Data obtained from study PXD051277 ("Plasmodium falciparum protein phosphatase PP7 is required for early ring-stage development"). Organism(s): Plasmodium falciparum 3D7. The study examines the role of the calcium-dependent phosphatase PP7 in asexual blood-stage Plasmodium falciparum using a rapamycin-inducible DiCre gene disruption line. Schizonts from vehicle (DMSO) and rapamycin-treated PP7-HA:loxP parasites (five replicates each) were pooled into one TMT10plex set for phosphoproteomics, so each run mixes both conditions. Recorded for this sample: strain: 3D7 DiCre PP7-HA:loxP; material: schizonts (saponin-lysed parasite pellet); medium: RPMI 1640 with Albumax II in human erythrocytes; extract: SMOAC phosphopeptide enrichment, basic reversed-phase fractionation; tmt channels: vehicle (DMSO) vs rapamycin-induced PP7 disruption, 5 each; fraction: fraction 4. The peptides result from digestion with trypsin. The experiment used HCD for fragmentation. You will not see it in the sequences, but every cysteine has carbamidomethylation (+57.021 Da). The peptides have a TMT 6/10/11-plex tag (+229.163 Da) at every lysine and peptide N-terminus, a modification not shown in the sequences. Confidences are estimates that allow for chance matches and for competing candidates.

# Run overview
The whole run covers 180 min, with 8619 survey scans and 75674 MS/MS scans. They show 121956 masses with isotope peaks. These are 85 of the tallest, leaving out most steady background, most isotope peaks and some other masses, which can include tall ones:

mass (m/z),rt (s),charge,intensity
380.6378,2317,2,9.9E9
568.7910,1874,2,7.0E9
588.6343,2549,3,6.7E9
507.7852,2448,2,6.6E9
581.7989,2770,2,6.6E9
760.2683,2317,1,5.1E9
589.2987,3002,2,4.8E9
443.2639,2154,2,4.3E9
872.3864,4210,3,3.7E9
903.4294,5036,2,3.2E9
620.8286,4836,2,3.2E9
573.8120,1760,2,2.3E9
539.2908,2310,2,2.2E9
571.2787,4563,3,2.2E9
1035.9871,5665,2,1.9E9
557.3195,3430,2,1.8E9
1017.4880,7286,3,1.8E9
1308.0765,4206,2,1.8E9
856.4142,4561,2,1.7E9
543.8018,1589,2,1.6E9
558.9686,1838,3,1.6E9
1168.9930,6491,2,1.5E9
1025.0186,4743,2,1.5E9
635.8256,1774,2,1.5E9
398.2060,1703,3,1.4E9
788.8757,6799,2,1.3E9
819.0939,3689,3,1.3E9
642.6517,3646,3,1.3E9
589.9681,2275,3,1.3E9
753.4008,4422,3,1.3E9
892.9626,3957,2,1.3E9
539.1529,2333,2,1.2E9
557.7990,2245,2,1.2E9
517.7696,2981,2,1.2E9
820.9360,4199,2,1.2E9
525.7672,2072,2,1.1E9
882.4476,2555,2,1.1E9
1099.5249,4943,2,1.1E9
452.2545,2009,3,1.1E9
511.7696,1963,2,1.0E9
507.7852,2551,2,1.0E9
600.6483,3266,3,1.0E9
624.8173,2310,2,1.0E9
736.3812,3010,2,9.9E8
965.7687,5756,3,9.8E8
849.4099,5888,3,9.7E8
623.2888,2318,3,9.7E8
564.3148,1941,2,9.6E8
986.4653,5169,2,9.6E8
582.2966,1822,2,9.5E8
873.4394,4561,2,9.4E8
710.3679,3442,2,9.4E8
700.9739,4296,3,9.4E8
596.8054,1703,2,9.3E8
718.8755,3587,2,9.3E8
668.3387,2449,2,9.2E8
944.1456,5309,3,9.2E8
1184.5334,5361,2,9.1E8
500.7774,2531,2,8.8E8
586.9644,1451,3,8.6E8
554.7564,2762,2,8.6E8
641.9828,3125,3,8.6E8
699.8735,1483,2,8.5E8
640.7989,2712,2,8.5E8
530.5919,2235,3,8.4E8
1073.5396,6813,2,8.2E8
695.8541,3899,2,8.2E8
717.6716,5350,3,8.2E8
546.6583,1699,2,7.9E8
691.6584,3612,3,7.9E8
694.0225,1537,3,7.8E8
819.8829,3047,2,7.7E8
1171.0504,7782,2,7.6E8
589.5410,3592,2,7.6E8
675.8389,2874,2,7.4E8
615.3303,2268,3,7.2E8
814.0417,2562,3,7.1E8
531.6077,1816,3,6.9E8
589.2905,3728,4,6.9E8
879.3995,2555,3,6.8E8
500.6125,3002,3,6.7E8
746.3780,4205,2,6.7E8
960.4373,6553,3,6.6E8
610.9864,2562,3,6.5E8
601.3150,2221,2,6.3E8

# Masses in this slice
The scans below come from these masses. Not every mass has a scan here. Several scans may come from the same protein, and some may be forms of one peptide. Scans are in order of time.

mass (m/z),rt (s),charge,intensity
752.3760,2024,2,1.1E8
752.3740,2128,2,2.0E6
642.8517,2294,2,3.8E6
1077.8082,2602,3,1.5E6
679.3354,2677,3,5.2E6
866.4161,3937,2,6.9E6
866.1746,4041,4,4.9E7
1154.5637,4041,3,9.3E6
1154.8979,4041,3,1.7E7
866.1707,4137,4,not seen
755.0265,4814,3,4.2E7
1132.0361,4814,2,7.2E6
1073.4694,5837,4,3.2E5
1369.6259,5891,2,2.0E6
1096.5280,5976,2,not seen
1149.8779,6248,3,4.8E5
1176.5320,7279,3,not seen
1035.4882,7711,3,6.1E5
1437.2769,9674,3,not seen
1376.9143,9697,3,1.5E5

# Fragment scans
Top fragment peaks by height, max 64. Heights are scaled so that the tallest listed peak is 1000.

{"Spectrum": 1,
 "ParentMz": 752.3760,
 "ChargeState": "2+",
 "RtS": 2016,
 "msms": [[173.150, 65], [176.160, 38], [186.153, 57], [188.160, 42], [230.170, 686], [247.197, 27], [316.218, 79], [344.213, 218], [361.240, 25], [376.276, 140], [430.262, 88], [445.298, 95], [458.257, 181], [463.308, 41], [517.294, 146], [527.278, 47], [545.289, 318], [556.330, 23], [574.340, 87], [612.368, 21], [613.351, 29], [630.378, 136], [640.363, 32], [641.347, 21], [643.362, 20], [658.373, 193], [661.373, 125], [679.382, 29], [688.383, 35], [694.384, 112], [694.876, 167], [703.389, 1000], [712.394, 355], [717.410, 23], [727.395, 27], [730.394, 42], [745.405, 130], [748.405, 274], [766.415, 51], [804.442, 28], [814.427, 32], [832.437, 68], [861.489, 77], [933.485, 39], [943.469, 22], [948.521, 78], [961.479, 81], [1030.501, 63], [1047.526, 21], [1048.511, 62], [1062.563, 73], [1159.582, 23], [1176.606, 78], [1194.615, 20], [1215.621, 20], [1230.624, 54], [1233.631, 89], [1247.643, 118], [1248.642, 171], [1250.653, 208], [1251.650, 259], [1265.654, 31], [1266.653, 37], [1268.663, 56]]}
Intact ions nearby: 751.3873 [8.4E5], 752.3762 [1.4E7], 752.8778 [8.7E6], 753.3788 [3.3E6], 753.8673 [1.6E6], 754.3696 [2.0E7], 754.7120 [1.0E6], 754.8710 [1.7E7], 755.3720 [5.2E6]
Assignment: NNSISSES(ph)K (0.95)
Source protein: Ubiquitin-conjugating enzyme E2, putative (PF3D7_1243700, Q8I4Z3)
Peak assignments: 230.170 tag ion | 316.218 a1 | 344.213 b1 | 376.276 y1 | 430.262 a2 | 445.298 y2-98 | 458.257 b2 | 517.294 a3 | 527.278 b3-18 | 545.289 b3 | 574.340 y3-98 | 630.378 a4 | 640.363 b4-18 | 641.347 b4-17 | 658.373 b4 | 661.373 y4-98 | 703.389 parent-98(2+) | 717.410 a5 | 727.395 b5-18 | 745.405 b5 | 748.405 y5-98 | 804.442 a6 | 814.427 b6-18 | 832.437 b6 | 861.489 y6-98 | 933.485 a7 | 943.469 b7-18 | 948.521 y7-98 | 961.479 b7 | 1030.501 b8-98 | 1062.563 y8-98

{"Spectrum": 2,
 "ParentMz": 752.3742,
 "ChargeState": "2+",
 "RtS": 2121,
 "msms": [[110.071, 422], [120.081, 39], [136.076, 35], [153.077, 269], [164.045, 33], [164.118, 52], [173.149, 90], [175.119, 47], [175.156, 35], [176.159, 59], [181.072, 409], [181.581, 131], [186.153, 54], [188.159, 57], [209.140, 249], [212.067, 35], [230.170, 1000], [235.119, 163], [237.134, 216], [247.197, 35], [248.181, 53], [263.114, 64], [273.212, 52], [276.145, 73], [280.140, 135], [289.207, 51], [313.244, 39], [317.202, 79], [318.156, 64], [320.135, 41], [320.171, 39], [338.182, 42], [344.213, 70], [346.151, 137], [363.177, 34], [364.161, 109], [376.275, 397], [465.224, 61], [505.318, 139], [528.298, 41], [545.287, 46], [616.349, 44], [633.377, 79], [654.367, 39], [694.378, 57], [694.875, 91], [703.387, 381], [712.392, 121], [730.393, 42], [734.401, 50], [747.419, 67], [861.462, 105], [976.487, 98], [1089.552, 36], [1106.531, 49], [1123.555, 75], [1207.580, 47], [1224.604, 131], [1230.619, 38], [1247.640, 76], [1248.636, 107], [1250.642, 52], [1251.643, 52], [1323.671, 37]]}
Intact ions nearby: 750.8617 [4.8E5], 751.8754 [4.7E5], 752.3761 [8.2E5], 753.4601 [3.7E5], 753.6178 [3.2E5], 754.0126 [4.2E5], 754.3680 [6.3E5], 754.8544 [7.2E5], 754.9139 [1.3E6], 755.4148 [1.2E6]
Assignment: NNSISSES(ph)K (0.35); alternatively NNSIS(ph)SESK (0.30); alternatively NNSISS(ph)ESK (0.15)
Source protein: Ubiquitin-conjugating enzyme E2, putative (PF3D7_1243700, Q8I4Z3), if the peptide is right
Peak assignments, taking the likeliest candidate: 230.170 tag ion | 344.213 b1 | 376.275 y1 | 545.287 b3 | 703.387 parent-98(2+)

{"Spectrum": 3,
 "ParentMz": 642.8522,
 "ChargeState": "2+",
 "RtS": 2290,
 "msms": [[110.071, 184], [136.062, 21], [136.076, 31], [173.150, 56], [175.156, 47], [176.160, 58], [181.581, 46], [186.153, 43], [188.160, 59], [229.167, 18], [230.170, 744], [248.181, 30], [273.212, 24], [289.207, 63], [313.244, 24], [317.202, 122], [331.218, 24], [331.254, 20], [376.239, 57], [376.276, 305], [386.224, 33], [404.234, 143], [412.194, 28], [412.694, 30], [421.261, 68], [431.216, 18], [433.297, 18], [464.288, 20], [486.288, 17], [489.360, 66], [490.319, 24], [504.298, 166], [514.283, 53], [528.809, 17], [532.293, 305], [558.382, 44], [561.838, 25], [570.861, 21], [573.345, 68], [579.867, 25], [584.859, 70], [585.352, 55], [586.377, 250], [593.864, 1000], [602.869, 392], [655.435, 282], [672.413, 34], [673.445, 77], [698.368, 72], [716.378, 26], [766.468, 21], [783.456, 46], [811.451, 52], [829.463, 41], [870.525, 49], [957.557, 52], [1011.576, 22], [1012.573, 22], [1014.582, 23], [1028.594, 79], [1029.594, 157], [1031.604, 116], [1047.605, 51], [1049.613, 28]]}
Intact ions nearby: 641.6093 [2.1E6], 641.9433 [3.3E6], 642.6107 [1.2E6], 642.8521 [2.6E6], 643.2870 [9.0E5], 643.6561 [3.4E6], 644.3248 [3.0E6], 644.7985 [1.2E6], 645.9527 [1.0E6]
Assignment: SSQPS(ph)IK (0.90)
Source protein: Zinc finger protein, putative (PF3D7_1464200, Q8IKJ5)
Peak assignments: 230.170 tag ion | 289.207 a1 | 317.202 b1 | 376.239 a2 | 376.276 y1 | 386.224 b2-18 | 404.234 b2 | 489.360 y2 | 504.298 a3 | 514.283 b3-18 | 532.293 b3 | 558.382 y3-98 | 593.864 parent-98(2+) | 655.435 y4-98 | 698.368 b5-98 | 811.451 b6-98 | 870.525 y6-98

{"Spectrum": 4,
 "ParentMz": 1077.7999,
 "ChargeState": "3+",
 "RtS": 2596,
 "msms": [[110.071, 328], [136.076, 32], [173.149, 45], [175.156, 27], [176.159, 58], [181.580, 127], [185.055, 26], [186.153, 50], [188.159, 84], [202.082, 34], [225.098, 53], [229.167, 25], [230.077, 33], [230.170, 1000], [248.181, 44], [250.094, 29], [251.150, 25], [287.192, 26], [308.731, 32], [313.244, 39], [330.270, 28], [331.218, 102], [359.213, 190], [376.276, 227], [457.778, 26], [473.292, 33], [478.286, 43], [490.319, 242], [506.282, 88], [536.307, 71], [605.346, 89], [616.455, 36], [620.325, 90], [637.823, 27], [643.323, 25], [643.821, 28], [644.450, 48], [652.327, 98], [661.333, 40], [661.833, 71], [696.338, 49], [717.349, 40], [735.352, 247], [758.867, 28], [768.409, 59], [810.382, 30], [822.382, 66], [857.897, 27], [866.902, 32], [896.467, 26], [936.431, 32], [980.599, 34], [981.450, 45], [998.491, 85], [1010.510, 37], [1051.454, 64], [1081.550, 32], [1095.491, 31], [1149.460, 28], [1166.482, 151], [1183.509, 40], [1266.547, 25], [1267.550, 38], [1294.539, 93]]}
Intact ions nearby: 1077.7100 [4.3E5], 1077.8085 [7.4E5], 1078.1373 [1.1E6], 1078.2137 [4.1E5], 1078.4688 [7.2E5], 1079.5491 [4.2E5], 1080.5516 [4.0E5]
Assignment: EFNDSNDDQIHSNNNYNGNNCCK (0.99)
Source protein: Uncharacterized protein (PF3D7_1415500, A0A144A1F5)
Peak assignments: 110.071 imm. H | 136.076 imm. Y | 202.082 internal-SN | 225.098 internal-HS | 230.077 internal-ND | 230.170 tag ion | 251.150 internal-IH | 331.218 a1 | 359.213 b1 | 376.276 y1 | 478.286 a2 | 506.282 b2 | 536.307 y2 | 620.325 b3 | 696.338 y3 | 735.352 b4 | 810.382 y4 | 822.382 b5 | 936.431 b6 | 981.450 y6 | 1051.454 b7 | 1095.491 y7 | 1149.460 b8-17 | 1166.482 b8 | 1266.547 a9 | 1267.550 a9 iso1 | 1294.539 b9

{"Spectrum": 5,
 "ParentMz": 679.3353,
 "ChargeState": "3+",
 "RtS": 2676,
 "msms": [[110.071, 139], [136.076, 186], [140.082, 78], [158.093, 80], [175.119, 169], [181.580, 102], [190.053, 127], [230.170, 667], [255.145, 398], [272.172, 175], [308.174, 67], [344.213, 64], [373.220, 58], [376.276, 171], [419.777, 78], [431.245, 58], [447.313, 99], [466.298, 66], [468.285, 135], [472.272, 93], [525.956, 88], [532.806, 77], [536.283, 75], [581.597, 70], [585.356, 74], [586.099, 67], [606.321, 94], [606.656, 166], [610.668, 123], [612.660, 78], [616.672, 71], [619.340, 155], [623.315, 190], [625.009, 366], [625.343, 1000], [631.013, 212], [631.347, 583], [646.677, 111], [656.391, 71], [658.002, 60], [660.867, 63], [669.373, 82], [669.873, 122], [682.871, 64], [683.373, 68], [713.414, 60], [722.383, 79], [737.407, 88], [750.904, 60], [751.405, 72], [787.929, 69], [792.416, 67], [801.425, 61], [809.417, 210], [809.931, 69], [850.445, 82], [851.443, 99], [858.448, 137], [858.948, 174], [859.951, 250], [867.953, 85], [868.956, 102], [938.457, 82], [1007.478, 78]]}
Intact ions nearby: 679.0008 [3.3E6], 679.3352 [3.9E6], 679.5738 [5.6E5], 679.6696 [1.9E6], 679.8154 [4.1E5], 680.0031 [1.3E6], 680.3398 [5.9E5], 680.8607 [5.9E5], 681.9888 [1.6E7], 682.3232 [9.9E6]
Assignment: not identified

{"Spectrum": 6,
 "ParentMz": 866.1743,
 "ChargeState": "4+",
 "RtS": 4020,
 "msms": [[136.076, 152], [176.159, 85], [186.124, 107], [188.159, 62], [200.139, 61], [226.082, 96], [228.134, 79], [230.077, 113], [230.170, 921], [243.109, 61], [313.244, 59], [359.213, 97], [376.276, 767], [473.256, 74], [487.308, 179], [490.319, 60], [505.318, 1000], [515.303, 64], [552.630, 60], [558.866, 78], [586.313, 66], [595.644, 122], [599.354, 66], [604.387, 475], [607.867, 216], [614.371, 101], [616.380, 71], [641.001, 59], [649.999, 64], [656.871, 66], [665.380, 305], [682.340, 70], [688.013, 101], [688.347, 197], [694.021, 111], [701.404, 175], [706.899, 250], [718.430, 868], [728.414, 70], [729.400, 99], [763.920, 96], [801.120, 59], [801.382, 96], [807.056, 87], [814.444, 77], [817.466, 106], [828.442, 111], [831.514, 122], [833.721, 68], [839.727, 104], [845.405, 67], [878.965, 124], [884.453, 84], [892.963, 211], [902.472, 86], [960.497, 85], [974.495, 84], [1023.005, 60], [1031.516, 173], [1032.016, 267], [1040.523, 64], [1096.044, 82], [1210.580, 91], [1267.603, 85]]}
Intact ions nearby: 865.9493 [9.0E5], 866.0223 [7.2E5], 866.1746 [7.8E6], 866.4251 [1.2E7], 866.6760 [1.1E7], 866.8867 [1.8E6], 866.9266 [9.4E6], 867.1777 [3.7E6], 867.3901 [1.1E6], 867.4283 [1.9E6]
Assignment: ENIKRDDT(ph)NEEYNQNDNINVEK (0.99)
Source protein: Ubiquitin-conjugating enzyme E2, putative (PF3D7_1243700, Q8I4Z3)
Peak assignments: 136.076 imm. Y | 200.139 internal-NI-28 | 228.134 internal-NI | 230.077 internal-ND | 230.170 tag ion | 243.109 internal-NQ | 359.213 b1 | 376.276 y1 | 473.256 b2 | 487.308 y2-18 | 505.318 y2 | 599.354 b6-17(2+) | 604.387 y3 | 607.867 b6(2+) | 656.871 b7-17(2+) | 665.380 b7(2+) | 701.404 y4-17 | 706.899 b8-98(2+) | 718.430 y4 | 763.920 b9-98(2+) | 828.442 b10-98(2+) | 831.514 y5 | 892.963 b11-98(2+) | 974.495 b12-98(2+) | 1031.516 b13-98(2+) | 1032.016 b13-98(2+) iso1

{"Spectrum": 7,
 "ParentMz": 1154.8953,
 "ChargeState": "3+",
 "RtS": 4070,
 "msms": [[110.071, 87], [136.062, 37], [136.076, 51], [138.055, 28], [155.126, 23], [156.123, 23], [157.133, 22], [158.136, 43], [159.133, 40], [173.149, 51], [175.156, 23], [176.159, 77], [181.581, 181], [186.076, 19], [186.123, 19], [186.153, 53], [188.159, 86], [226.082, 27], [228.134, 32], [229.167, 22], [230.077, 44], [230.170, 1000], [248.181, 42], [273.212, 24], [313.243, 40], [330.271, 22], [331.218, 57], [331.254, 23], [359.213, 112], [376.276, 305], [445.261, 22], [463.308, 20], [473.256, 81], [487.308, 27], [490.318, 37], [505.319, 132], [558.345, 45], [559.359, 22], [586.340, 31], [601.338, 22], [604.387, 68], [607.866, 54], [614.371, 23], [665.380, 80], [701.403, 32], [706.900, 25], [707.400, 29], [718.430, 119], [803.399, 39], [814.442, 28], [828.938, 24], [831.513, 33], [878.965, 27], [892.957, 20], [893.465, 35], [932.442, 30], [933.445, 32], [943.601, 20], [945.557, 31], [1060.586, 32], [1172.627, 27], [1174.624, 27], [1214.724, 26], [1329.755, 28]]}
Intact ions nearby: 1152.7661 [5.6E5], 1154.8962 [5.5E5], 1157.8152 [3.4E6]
Assignment: ENIKRDDT(ph)NEEYNQNDNINVEK as its M+1 isotope (0.50); alternatively ENIKRDDT(ph)N(deam)EEYNQNDNINVEK (0.35); alternatively ENIKRDDT(ph)NEEYN(deam)QNDNINVEK (0.10)
Source protein: Ubiquitin-conjugating enzyme E2, putative (PF3D7_1243700, Q8I4Z3)
Peak assignments, taking the likeliest candidate: 136.076 imm. Y | 230.170 tag ion | 331.218 a1 | 359.213 b1 | 376.276 y1 | 445.261 a2 | 473.256 b2 | 487.308 y2-18 | 505.319 y2 | 558.345 a3 | 586.340 b3 | 604.387 y3 | 607.866 b6(2+) | 665.380 b7(2+) | 701.403 y4-17 | 706.900 b8-98(2+) | 707.400 b8-98(2+) iso1 | 718.430 y4 | 831.513 y5 | 892.957 b11-98(2+) | 893.465 b11-98(2+) iso1 | 933.445 b11-17(2+) | 943.601 b4 | 945.557 y6 | 1060.586 y7 | 1174.624 y8 | 1214.724 b6 | 1329.755 b7

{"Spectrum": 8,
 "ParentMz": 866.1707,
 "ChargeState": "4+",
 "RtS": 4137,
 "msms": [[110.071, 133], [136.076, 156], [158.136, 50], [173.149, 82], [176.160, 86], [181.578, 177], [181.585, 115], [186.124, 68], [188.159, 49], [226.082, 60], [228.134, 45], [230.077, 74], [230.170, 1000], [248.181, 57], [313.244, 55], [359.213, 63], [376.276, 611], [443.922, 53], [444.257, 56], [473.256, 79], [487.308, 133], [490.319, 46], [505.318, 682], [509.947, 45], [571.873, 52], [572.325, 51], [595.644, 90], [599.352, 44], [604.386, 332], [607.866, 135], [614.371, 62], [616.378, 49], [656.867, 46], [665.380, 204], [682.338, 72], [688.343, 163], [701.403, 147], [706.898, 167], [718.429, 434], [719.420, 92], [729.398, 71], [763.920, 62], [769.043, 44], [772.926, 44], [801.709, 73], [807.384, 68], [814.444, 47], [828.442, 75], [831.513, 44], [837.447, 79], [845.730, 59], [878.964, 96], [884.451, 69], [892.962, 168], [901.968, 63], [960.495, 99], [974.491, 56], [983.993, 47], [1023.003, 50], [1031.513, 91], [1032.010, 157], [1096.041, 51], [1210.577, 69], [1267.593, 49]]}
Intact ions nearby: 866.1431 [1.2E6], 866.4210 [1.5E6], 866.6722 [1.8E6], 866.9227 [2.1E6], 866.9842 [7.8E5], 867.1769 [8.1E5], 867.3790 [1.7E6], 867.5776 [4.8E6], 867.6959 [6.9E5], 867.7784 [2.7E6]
Same precursor as scan 6, but 2 min later. Shared peaks include scan 6's b2, b6(2+), b7(2+), y1, y2, y3, y4 and y5.
Assignment: ENIKRDDT(ph)NEEYNQNDNINVEK (0.90)
Source protein: Ubiquitin-conjugating enzyme E2, putative (PF3D7_1243700, Q8I4Z3)
Peak assignments: 136.076 imm. Y | 228.134 internal-NI | 230.077 internal-ND | 230.170 tag ion | 359.213 b1 | 376.276 y1 | 443.922 b7(3+) | 444.257 b7(3+) iso1 | 473.256 b2 | 487.308 y2-18 | 505.318 y2 | 599.352 b6-17(2+) | 604.386 y3 | 607.866 b6(2+) | 656.867 b7-17(2+) | 665.380 b7(2+) | 701.403 y4-17 | 706.898 b8-98(2+) | 718.429 y4 | 763.920 b9-98(2+) | 828.442 b10-98(2+) | 831.513 y5 | 892.962 b11-98(2+) | 974.491 b12-98(2+) | 1031.513 b13-98(2+) | 1032.010 b13-98(2+) iso1

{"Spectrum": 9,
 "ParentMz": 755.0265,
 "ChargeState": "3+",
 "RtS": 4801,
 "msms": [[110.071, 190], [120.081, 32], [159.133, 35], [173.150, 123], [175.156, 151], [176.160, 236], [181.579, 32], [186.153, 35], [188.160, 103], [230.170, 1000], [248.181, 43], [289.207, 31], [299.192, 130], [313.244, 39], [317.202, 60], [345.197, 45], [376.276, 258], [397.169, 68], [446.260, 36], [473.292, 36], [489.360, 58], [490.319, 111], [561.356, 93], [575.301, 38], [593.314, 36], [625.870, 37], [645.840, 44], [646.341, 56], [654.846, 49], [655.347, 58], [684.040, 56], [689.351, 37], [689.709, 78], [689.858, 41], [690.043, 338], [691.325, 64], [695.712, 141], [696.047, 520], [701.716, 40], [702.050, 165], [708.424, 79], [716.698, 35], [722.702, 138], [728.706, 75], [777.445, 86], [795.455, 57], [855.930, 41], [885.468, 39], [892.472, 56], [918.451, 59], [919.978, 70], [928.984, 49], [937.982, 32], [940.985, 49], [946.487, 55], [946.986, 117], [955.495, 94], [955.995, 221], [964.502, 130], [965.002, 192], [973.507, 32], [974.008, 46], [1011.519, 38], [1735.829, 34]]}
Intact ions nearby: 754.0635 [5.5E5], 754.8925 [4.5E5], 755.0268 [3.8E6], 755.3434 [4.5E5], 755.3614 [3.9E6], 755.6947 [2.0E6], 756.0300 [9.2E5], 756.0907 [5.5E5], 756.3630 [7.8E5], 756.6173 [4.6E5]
Assignment: DYS(ph)NINVHDDEYLK (0.85)
Source protein: Protein kinase, putative (PF3D7_0724600, Q8IBK6)
Peak assignments: 110.071 imm. H | 230.170 tag ion | 317.202 a1 | 345.197 b1 | 376.276 y1 | 489.360 y2 | 691.325 b4-98 | 918.451 b6-98 | 1011.519 y6

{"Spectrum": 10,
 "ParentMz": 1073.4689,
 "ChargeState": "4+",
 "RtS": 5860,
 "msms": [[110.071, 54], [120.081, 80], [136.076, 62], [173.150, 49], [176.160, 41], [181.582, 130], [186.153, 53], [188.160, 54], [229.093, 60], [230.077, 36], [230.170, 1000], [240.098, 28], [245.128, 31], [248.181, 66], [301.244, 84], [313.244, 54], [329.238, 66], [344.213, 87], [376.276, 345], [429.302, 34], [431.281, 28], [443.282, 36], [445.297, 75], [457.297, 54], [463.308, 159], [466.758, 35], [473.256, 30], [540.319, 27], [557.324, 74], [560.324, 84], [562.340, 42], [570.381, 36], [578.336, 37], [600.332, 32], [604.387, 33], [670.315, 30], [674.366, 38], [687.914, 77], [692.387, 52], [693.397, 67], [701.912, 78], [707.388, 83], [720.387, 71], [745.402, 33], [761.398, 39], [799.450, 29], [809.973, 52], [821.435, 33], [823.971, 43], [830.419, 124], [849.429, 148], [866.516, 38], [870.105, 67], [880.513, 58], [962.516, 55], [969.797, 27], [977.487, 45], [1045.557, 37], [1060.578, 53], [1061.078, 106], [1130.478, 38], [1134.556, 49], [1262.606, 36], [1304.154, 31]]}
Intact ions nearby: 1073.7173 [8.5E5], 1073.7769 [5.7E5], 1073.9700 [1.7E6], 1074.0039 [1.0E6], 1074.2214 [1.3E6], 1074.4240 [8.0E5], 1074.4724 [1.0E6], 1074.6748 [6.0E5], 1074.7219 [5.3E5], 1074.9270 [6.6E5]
Assignment: unassigned

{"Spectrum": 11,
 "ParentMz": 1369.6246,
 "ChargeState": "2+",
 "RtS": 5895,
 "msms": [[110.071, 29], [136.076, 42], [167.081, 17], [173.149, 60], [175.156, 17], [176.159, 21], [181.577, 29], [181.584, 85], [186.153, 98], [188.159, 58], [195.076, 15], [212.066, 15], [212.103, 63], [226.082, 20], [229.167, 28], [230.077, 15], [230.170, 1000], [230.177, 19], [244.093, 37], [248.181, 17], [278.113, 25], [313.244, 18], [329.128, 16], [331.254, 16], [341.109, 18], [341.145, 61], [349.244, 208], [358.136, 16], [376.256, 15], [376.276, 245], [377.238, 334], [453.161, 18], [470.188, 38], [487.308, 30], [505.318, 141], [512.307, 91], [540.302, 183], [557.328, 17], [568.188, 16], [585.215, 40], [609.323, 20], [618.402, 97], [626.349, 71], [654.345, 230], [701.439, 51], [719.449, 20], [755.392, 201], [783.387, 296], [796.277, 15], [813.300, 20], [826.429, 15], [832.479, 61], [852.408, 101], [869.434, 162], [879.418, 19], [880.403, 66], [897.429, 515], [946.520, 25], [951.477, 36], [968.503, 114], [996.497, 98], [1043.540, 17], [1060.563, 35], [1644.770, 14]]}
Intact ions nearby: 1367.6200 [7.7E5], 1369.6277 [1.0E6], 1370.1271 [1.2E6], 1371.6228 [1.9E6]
Assignment: FYNENVPNEEDNNMT(ph)IEK (0.99)
Source protein: Protein kinase, putative (PF3D7_0724600, Q8IBK6)
Peak assignments: 136.076 imm. Y | 212.103 internal-PN | 226.082 internal-NE-18 | 230.077 internal-DN | 230.170 tag ion | 244.093 internal-NE | 278.113 internal-YN | 341.145 internal-PNE | 349.244 a1 | 358.136 internal-NEN | 376.276 y1 | 377.238 b1 | 470.188 internal-PNEE | 487.308 y2-18 | 505.318 y2 | 512.307 a2 | 540.302 b2 | 585.215 internal-PNEED | 618.402 y3 | 626.349 a3 | 654.345 b3 | 701.439 y4-98 | 755.392 a4 | 783.387 b4 | 832.479 y5-98 | 869.434 a5 | 879.418 b5-18 | 880.403 b5-17 | 897.429 b5 | 946.520 y6-98 | 968.503 a6 | 996.497 b6 | 1060.563 y7-98 | 1644.770 y12-98

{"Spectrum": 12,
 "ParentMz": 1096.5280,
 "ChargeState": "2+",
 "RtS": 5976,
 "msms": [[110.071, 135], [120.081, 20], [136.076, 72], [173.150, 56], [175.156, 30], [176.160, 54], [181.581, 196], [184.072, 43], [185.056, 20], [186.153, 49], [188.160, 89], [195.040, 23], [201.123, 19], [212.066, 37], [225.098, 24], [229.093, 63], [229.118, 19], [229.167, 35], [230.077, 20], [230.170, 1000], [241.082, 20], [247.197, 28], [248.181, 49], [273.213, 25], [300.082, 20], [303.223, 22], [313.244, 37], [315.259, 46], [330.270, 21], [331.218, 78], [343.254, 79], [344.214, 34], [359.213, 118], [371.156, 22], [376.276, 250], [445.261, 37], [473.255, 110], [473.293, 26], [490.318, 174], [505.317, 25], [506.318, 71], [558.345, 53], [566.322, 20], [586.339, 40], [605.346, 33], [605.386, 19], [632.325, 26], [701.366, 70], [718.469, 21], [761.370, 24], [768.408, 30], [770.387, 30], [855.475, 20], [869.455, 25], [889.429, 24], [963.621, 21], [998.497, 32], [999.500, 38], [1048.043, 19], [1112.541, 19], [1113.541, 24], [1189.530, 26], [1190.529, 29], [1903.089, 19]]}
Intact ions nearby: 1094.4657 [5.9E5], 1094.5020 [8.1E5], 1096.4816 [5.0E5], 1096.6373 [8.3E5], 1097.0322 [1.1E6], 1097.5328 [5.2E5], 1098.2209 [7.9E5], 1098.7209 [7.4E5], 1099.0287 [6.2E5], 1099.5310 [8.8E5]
Assignment: ENLDS(ph)IDNITYDNK (0.99)
Source protein: Ubiquitin-conjugating enzyme E2, putative (PF3D7_1243700, Q8I4Z3)
Peak assignments: 136.076 imm. Y | 230.170 tag ion | 331.218 a1 | 359.213 b1 | 376.276 y1 | 445.261 a2 | 473.255 b2 | 473.293 y2-17 | 490.318 y2 | 558.345 a3 | 586.339 b3 | 605.346 y3 | 701.366 b4 | 768.408 y4 | 770.387 b5-98 | 869.455 y5 | 998.497 b7-98 | 999.500 b7-98 iso1 | 1112.541 b8-98 | 1113.541 b8-98 iso1

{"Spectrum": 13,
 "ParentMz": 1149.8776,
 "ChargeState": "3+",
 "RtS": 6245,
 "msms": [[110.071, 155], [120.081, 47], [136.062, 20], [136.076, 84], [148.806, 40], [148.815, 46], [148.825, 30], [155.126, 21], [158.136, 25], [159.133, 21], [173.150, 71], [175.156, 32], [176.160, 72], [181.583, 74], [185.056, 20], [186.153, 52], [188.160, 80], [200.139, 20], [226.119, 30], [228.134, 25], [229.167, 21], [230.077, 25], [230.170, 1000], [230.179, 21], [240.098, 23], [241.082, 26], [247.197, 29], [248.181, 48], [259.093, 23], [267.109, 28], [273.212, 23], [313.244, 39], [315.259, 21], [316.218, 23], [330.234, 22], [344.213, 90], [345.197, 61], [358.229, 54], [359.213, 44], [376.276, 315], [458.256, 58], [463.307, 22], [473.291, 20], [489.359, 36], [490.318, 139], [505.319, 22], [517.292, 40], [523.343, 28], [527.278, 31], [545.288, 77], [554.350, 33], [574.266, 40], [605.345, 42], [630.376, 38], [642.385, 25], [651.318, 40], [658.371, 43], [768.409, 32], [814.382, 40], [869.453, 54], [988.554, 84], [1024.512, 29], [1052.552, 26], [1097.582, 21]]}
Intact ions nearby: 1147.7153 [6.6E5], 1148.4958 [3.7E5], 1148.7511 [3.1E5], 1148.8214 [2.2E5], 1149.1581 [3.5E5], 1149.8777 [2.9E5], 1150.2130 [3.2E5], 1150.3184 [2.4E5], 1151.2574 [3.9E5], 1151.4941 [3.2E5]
Assignment: NNSIS(ph)S(ph)ESKENLDSIDNITYDNK (0.15); alternatively NNSIS(ph)SESKENLDS(ph)IDNITYDNK (0.15); alternatively NNSISS(ph)ESKENLDS(ph)IDNITYDNK (0.15); alternatively NNSIS(ph)SES(ph)KENLDSIDNITYDNK (0.15)
Source protein: Ubiquitin-conjugating enzyme E2, putative (PF3D7_1243700, Q8I4Z3), if the peptide is right
Peak assignments, taking the likeliest candidate: 136.076 imm. Y | 230.170 tag ion | 316.218 a1 | 344.213 b1 | 376.276 y1 | 458.256 b2 | 473.291 y2-17 | 490.318 y2 | 517.292 a3 | 527.278 b3-18 | 545.288 b3 | 605.345 y3 | 630.376 a4 | 658.371 b4 | 768.409 y4 | 869.453 y5

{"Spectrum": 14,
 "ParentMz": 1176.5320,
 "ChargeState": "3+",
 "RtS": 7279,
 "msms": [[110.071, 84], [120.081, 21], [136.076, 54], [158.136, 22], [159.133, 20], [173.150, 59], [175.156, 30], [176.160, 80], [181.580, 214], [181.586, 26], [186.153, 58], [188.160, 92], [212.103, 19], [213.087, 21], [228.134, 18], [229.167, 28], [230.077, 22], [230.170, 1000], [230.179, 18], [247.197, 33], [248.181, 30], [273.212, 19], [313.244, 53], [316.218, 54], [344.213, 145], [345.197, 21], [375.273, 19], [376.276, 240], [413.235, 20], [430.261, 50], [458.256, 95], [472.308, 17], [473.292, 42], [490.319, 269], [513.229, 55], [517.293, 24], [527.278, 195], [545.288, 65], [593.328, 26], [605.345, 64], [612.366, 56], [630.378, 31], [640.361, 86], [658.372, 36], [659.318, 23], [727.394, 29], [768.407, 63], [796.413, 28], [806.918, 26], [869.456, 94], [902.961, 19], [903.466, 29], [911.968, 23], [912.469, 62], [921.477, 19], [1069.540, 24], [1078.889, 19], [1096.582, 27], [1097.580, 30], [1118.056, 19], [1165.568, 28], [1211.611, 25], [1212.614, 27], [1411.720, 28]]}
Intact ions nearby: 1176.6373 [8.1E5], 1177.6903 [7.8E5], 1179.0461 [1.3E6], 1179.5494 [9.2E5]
Compared with scan 12, the neutral mass is about 1335.53 Da heavier. The peaks in common include scan 12's y1, y2, y3, y4 and y5.
Assignment: NNSIS(ph)S(ph)ES(ph)KENLDSIDNITYDNK (0.65); alternatively NNSIS(ph)S(ph)ESKENLDS(ph)IDNITYDNK (0.10); alternatively NNSIS(ph)SES(ph)KENLDS(ph)IDNITYDNK (0.10); alternatively NNSISS(ph)ES(ph)KENLDS(ph)IDNITYDNK (0.05)
Source protein: Ubiquitin-conjugating enzyme E2, putative (PF3D7_1243700, Q8I4Z3)
Peak assignments, taking the likeliest candidate: 136.076 imm. Y | 230.170 tag ion | 316.218 a1 | 344.213 b1 | 376.276 y1 | 430.261 a2 | 458.256 b2 | 472.308 y2-18 | 473.292 y2-17 | 490.319 y2 | 517.293 a3 | 527.278 b3-18 | 545.288 b3 | 605.345 y3 | 630.378 a4 | 640.361 b4-18 | 658.372 b4 | 727.394 b5-98 | 768.407 y4 | 869.456 y5 | 1096.582 y7 | 1097.580 y7 iso1 | 1211.611 y8 | 1212.614 y8 iso1 | 1411.720 y10

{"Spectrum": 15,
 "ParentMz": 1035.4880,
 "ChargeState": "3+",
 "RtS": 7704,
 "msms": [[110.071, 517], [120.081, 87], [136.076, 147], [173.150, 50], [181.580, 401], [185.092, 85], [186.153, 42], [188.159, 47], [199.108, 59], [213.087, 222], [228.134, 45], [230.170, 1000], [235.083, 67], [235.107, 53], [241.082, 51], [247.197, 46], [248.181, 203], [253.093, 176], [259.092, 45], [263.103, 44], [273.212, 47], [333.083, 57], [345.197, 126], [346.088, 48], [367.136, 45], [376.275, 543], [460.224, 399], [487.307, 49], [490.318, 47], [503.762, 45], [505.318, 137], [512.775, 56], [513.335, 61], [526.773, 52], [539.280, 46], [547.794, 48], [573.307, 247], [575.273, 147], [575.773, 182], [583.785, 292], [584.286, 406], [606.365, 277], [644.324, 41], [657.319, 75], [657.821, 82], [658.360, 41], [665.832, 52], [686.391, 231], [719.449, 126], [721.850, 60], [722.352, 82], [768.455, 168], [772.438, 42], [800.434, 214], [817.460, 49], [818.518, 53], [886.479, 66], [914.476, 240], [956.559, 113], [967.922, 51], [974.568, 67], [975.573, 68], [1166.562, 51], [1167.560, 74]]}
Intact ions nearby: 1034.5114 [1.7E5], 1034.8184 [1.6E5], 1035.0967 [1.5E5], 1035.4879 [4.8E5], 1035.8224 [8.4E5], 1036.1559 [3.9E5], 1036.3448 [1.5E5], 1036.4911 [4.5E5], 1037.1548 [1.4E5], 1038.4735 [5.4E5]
Assignment: DDLLNNHDFQFDDDVS(ph)SVITEK (0.50); alternatively DDLLNNHDFQFDDDVSS(ph)VITEK (0.50)
Source protein: Plasmodium RESA N-terminal domain-containing protein (PF3D7_1252700, Q8I4Q9)
Peak assignments, taking the likeliest candidate: 110.071 imm. H | 120.081 imm. F | 228.134 internal-LN | 230.170 tag ion | 235.107 internal-DF-28 | 253.093 internal-HD | 263.103 internal-DF | 345.197 b1 | 346.088 internal-DDD | 367.136 internal-NHD | 376.275 y1 | 460.224 b2 | 487.307 y2-18 | 505.318 y2 | 573.307 b3 | 575.273 b8-17(2+) | 575.773 b8-17(2+) iso1 | 583.785 b8(2+) | 584.286 b8(2+) iso1 | 606.365 y3 | 657.319 b9(2+) | 657.821 b9(2+) iso1 | 686.391 b4 | 719.449 y4 | 772.438 a5 | 800.434 b5 | 818.518 y5 | 886.479 a6 | 914.476 b6 | 974.568 y7-98 | 975.573 y7-98 iso1 | 1166.562 b8 | 1167.560 b8 iso1

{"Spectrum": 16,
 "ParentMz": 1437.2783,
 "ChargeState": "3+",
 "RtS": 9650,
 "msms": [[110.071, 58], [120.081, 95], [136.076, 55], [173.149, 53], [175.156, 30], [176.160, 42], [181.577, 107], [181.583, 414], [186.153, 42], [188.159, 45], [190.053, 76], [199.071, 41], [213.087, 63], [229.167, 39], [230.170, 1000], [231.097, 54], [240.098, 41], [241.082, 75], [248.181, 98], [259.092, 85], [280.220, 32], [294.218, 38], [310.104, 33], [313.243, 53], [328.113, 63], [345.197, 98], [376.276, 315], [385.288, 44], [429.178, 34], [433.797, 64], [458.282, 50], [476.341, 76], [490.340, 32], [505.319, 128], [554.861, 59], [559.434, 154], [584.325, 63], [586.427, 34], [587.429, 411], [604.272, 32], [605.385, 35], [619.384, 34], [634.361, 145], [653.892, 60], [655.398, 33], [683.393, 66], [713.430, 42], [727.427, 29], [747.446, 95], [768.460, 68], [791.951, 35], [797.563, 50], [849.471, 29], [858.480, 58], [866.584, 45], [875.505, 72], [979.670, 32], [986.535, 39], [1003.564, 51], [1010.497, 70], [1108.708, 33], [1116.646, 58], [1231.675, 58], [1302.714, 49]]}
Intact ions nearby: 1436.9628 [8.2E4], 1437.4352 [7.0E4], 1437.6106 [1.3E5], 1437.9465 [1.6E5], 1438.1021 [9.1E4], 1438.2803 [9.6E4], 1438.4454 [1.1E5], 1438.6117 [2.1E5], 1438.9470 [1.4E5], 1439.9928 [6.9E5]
Assignment: no confident match

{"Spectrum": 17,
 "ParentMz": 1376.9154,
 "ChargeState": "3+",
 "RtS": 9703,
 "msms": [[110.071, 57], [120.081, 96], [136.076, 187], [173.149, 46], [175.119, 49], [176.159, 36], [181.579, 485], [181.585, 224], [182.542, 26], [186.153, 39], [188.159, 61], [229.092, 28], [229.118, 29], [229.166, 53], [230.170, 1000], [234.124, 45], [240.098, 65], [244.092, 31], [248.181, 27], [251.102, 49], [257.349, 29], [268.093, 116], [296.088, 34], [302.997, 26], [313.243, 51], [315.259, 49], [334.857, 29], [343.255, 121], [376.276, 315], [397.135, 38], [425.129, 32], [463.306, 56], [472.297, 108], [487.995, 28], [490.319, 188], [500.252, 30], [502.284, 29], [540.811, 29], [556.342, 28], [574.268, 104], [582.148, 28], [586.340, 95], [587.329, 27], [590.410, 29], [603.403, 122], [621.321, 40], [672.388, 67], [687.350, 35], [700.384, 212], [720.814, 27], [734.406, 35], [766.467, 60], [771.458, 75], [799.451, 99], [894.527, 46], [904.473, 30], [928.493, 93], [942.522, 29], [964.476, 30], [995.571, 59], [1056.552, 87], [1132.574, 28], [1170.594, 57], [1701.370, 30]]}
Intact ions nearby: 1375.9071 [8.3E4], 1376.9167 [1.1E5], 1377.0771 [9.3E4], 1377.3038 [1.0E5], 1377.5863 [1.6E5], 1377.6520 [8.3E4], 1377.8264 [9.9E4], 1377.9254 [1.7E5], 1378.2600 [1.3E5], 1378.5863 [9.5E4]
Assignment: LENNVEQNFDDYNFYS(ph)S(ph)EEEDYTQYLNK (0.15); alternatively LENNVEQNFDDYNFYS(ph)SEEEDY(ph)TQYLNK (0.15); alternatively LENNVEQNFDDYNFYSS(ph)EEEDY(ph)TQYLNK (0.15); alternatively LENNVEQNFDDY(ph)NFYS(ph)SEEEDYTQYLNK (0.10)
Source protein: Zinc finger protein, putative (PF3D7_1464200, Q8IKJ5), if the peptide is right
Peak assignments, taking the likeliest candidate: 120.081 imm. F | 136.076 imm. Y | 230.170 tag ion | 315.259 a1 | 343.255 b1 | 376.276 y1 | 472.297 b2 | 490.319 y2 | 586.340 b3 | 603.403 y3 | 672.388 a4 | 700.384 b4 | 766.467 y4 | 771.458 a5 | 799.451 b5 | 894.527 y5 | 928.493 b6 | 995.571 y6 | 1056.552 b7 | 1170.594 b8

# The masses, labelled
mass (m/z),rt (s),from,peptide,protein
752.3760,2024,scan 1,NNSISSES(ph)K,"Ubiquitin-conjugating enzyme E2, putative (Q8I4Z3)"
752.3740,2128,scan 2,NNSISSES(ph)K (only a guess),"Ubiquitin-conjugating enzyme E2, putative (Q8I4Z3), if the peptide is right"
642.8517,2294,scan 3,SSQPS(ph)IK,"Zinc finger protein, putative (Q8IKJ5)"
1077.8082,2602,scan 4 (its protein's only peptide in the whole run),EFNDSNDDQIHSNNNYNGNNCCK,Uncharacterized protein (A0A144A1F5) (rests on one peptide)
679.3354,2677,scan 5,not assigned,-
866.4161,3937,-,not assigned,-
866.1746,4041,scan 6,ENIKRDDT(ph)NEEYNQNDNINVEK,"Ubiquitin-conjugating enzyme E2, putative (Q8I4Z3)"
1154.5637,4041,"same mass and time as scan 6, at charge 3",ENIKRDDT(ph)NEEYNQNDNINVEK,"Ubiquitin-conjugating enzyme E2, putative (Q8I4Z3)"
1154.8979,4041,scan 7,ENIKRDDT(ph)NEEYNQNDNINVEK as its M+1 isotope (uncertain),"Ubiquitin-conjugating enzyme E2, putative (Q8I4Z3)"
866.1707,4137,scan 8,ENIKRDDT(ph)NEEYNQNDNINVEK,"Ubiquitin-conjugating enzyme E2, putative (Q8I4Z3)"
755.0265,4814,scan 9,DYS(ph)NINVHDDEYLK,"Protein kinase, putative (Q8IBK6)"
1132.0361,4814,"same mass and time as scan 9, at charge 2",DYS(ph)NINVHDDEYLK,"Protein kinase, putative (Q8IBK6)"
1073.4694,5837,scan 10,not assigned,-
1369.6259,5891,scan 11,FYNENVPNEEDNNMT(ph)IEK,"Protein kinase, putative (Q8IBK6)"
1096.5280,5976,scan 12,ENLDS(ph)IDNITYDNK,"Ubiquitin-conjugating enzyme E2, putative (Q8I4Z3)"
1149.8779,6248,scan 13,NNSIS(ph)S(ph)ESKENLDSIDNITYDNK (only a guess),"Ubiquitin-conjugating enzyme E2, putative (Q8I4Z3), if the peptide is right"
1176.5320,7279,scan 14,NNSIS(ph)S(ph)ES(ph)KENLDSIDNITYDNK (site uncertain),"Ubiquitin-conjugating enzyme E2, putative (Q8I4Z3)"
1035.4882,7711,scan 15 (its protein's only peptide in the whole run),DDLLNNHDFQFDDDVS(ph)SVITEK (site uncertain),Plasmodium RESA N-terminal domain-containing protein (Q8I4Q9) (rests on one peptide)
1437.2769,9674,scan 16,not assigned,-
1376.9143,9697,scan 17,LENNVEQNFDDYNFYS(ph)S(ph)EEEDYTQYLNK (only a guess),"Zinc finger protein, putative (Q8IKJ5), if the peptide is right"

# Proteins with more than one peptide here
- Scans 1, 6, 7, 8, 12 and 14: 4 peptides of Ubiquitin-conjugating enzyme E2, putative (PF3D7_1243700, Q8I4Z3). These scans cover residues 34-56 and 430-451 of its 465 residues. Scans 2 and 13 may belong here too.
- Scans 9 and 11: 2 peptides of Protein kinase, putative (PF3D7_0724600, Q8IBK6). These scans cover residues 568-585 and 1251-1264 of its 2041 residues.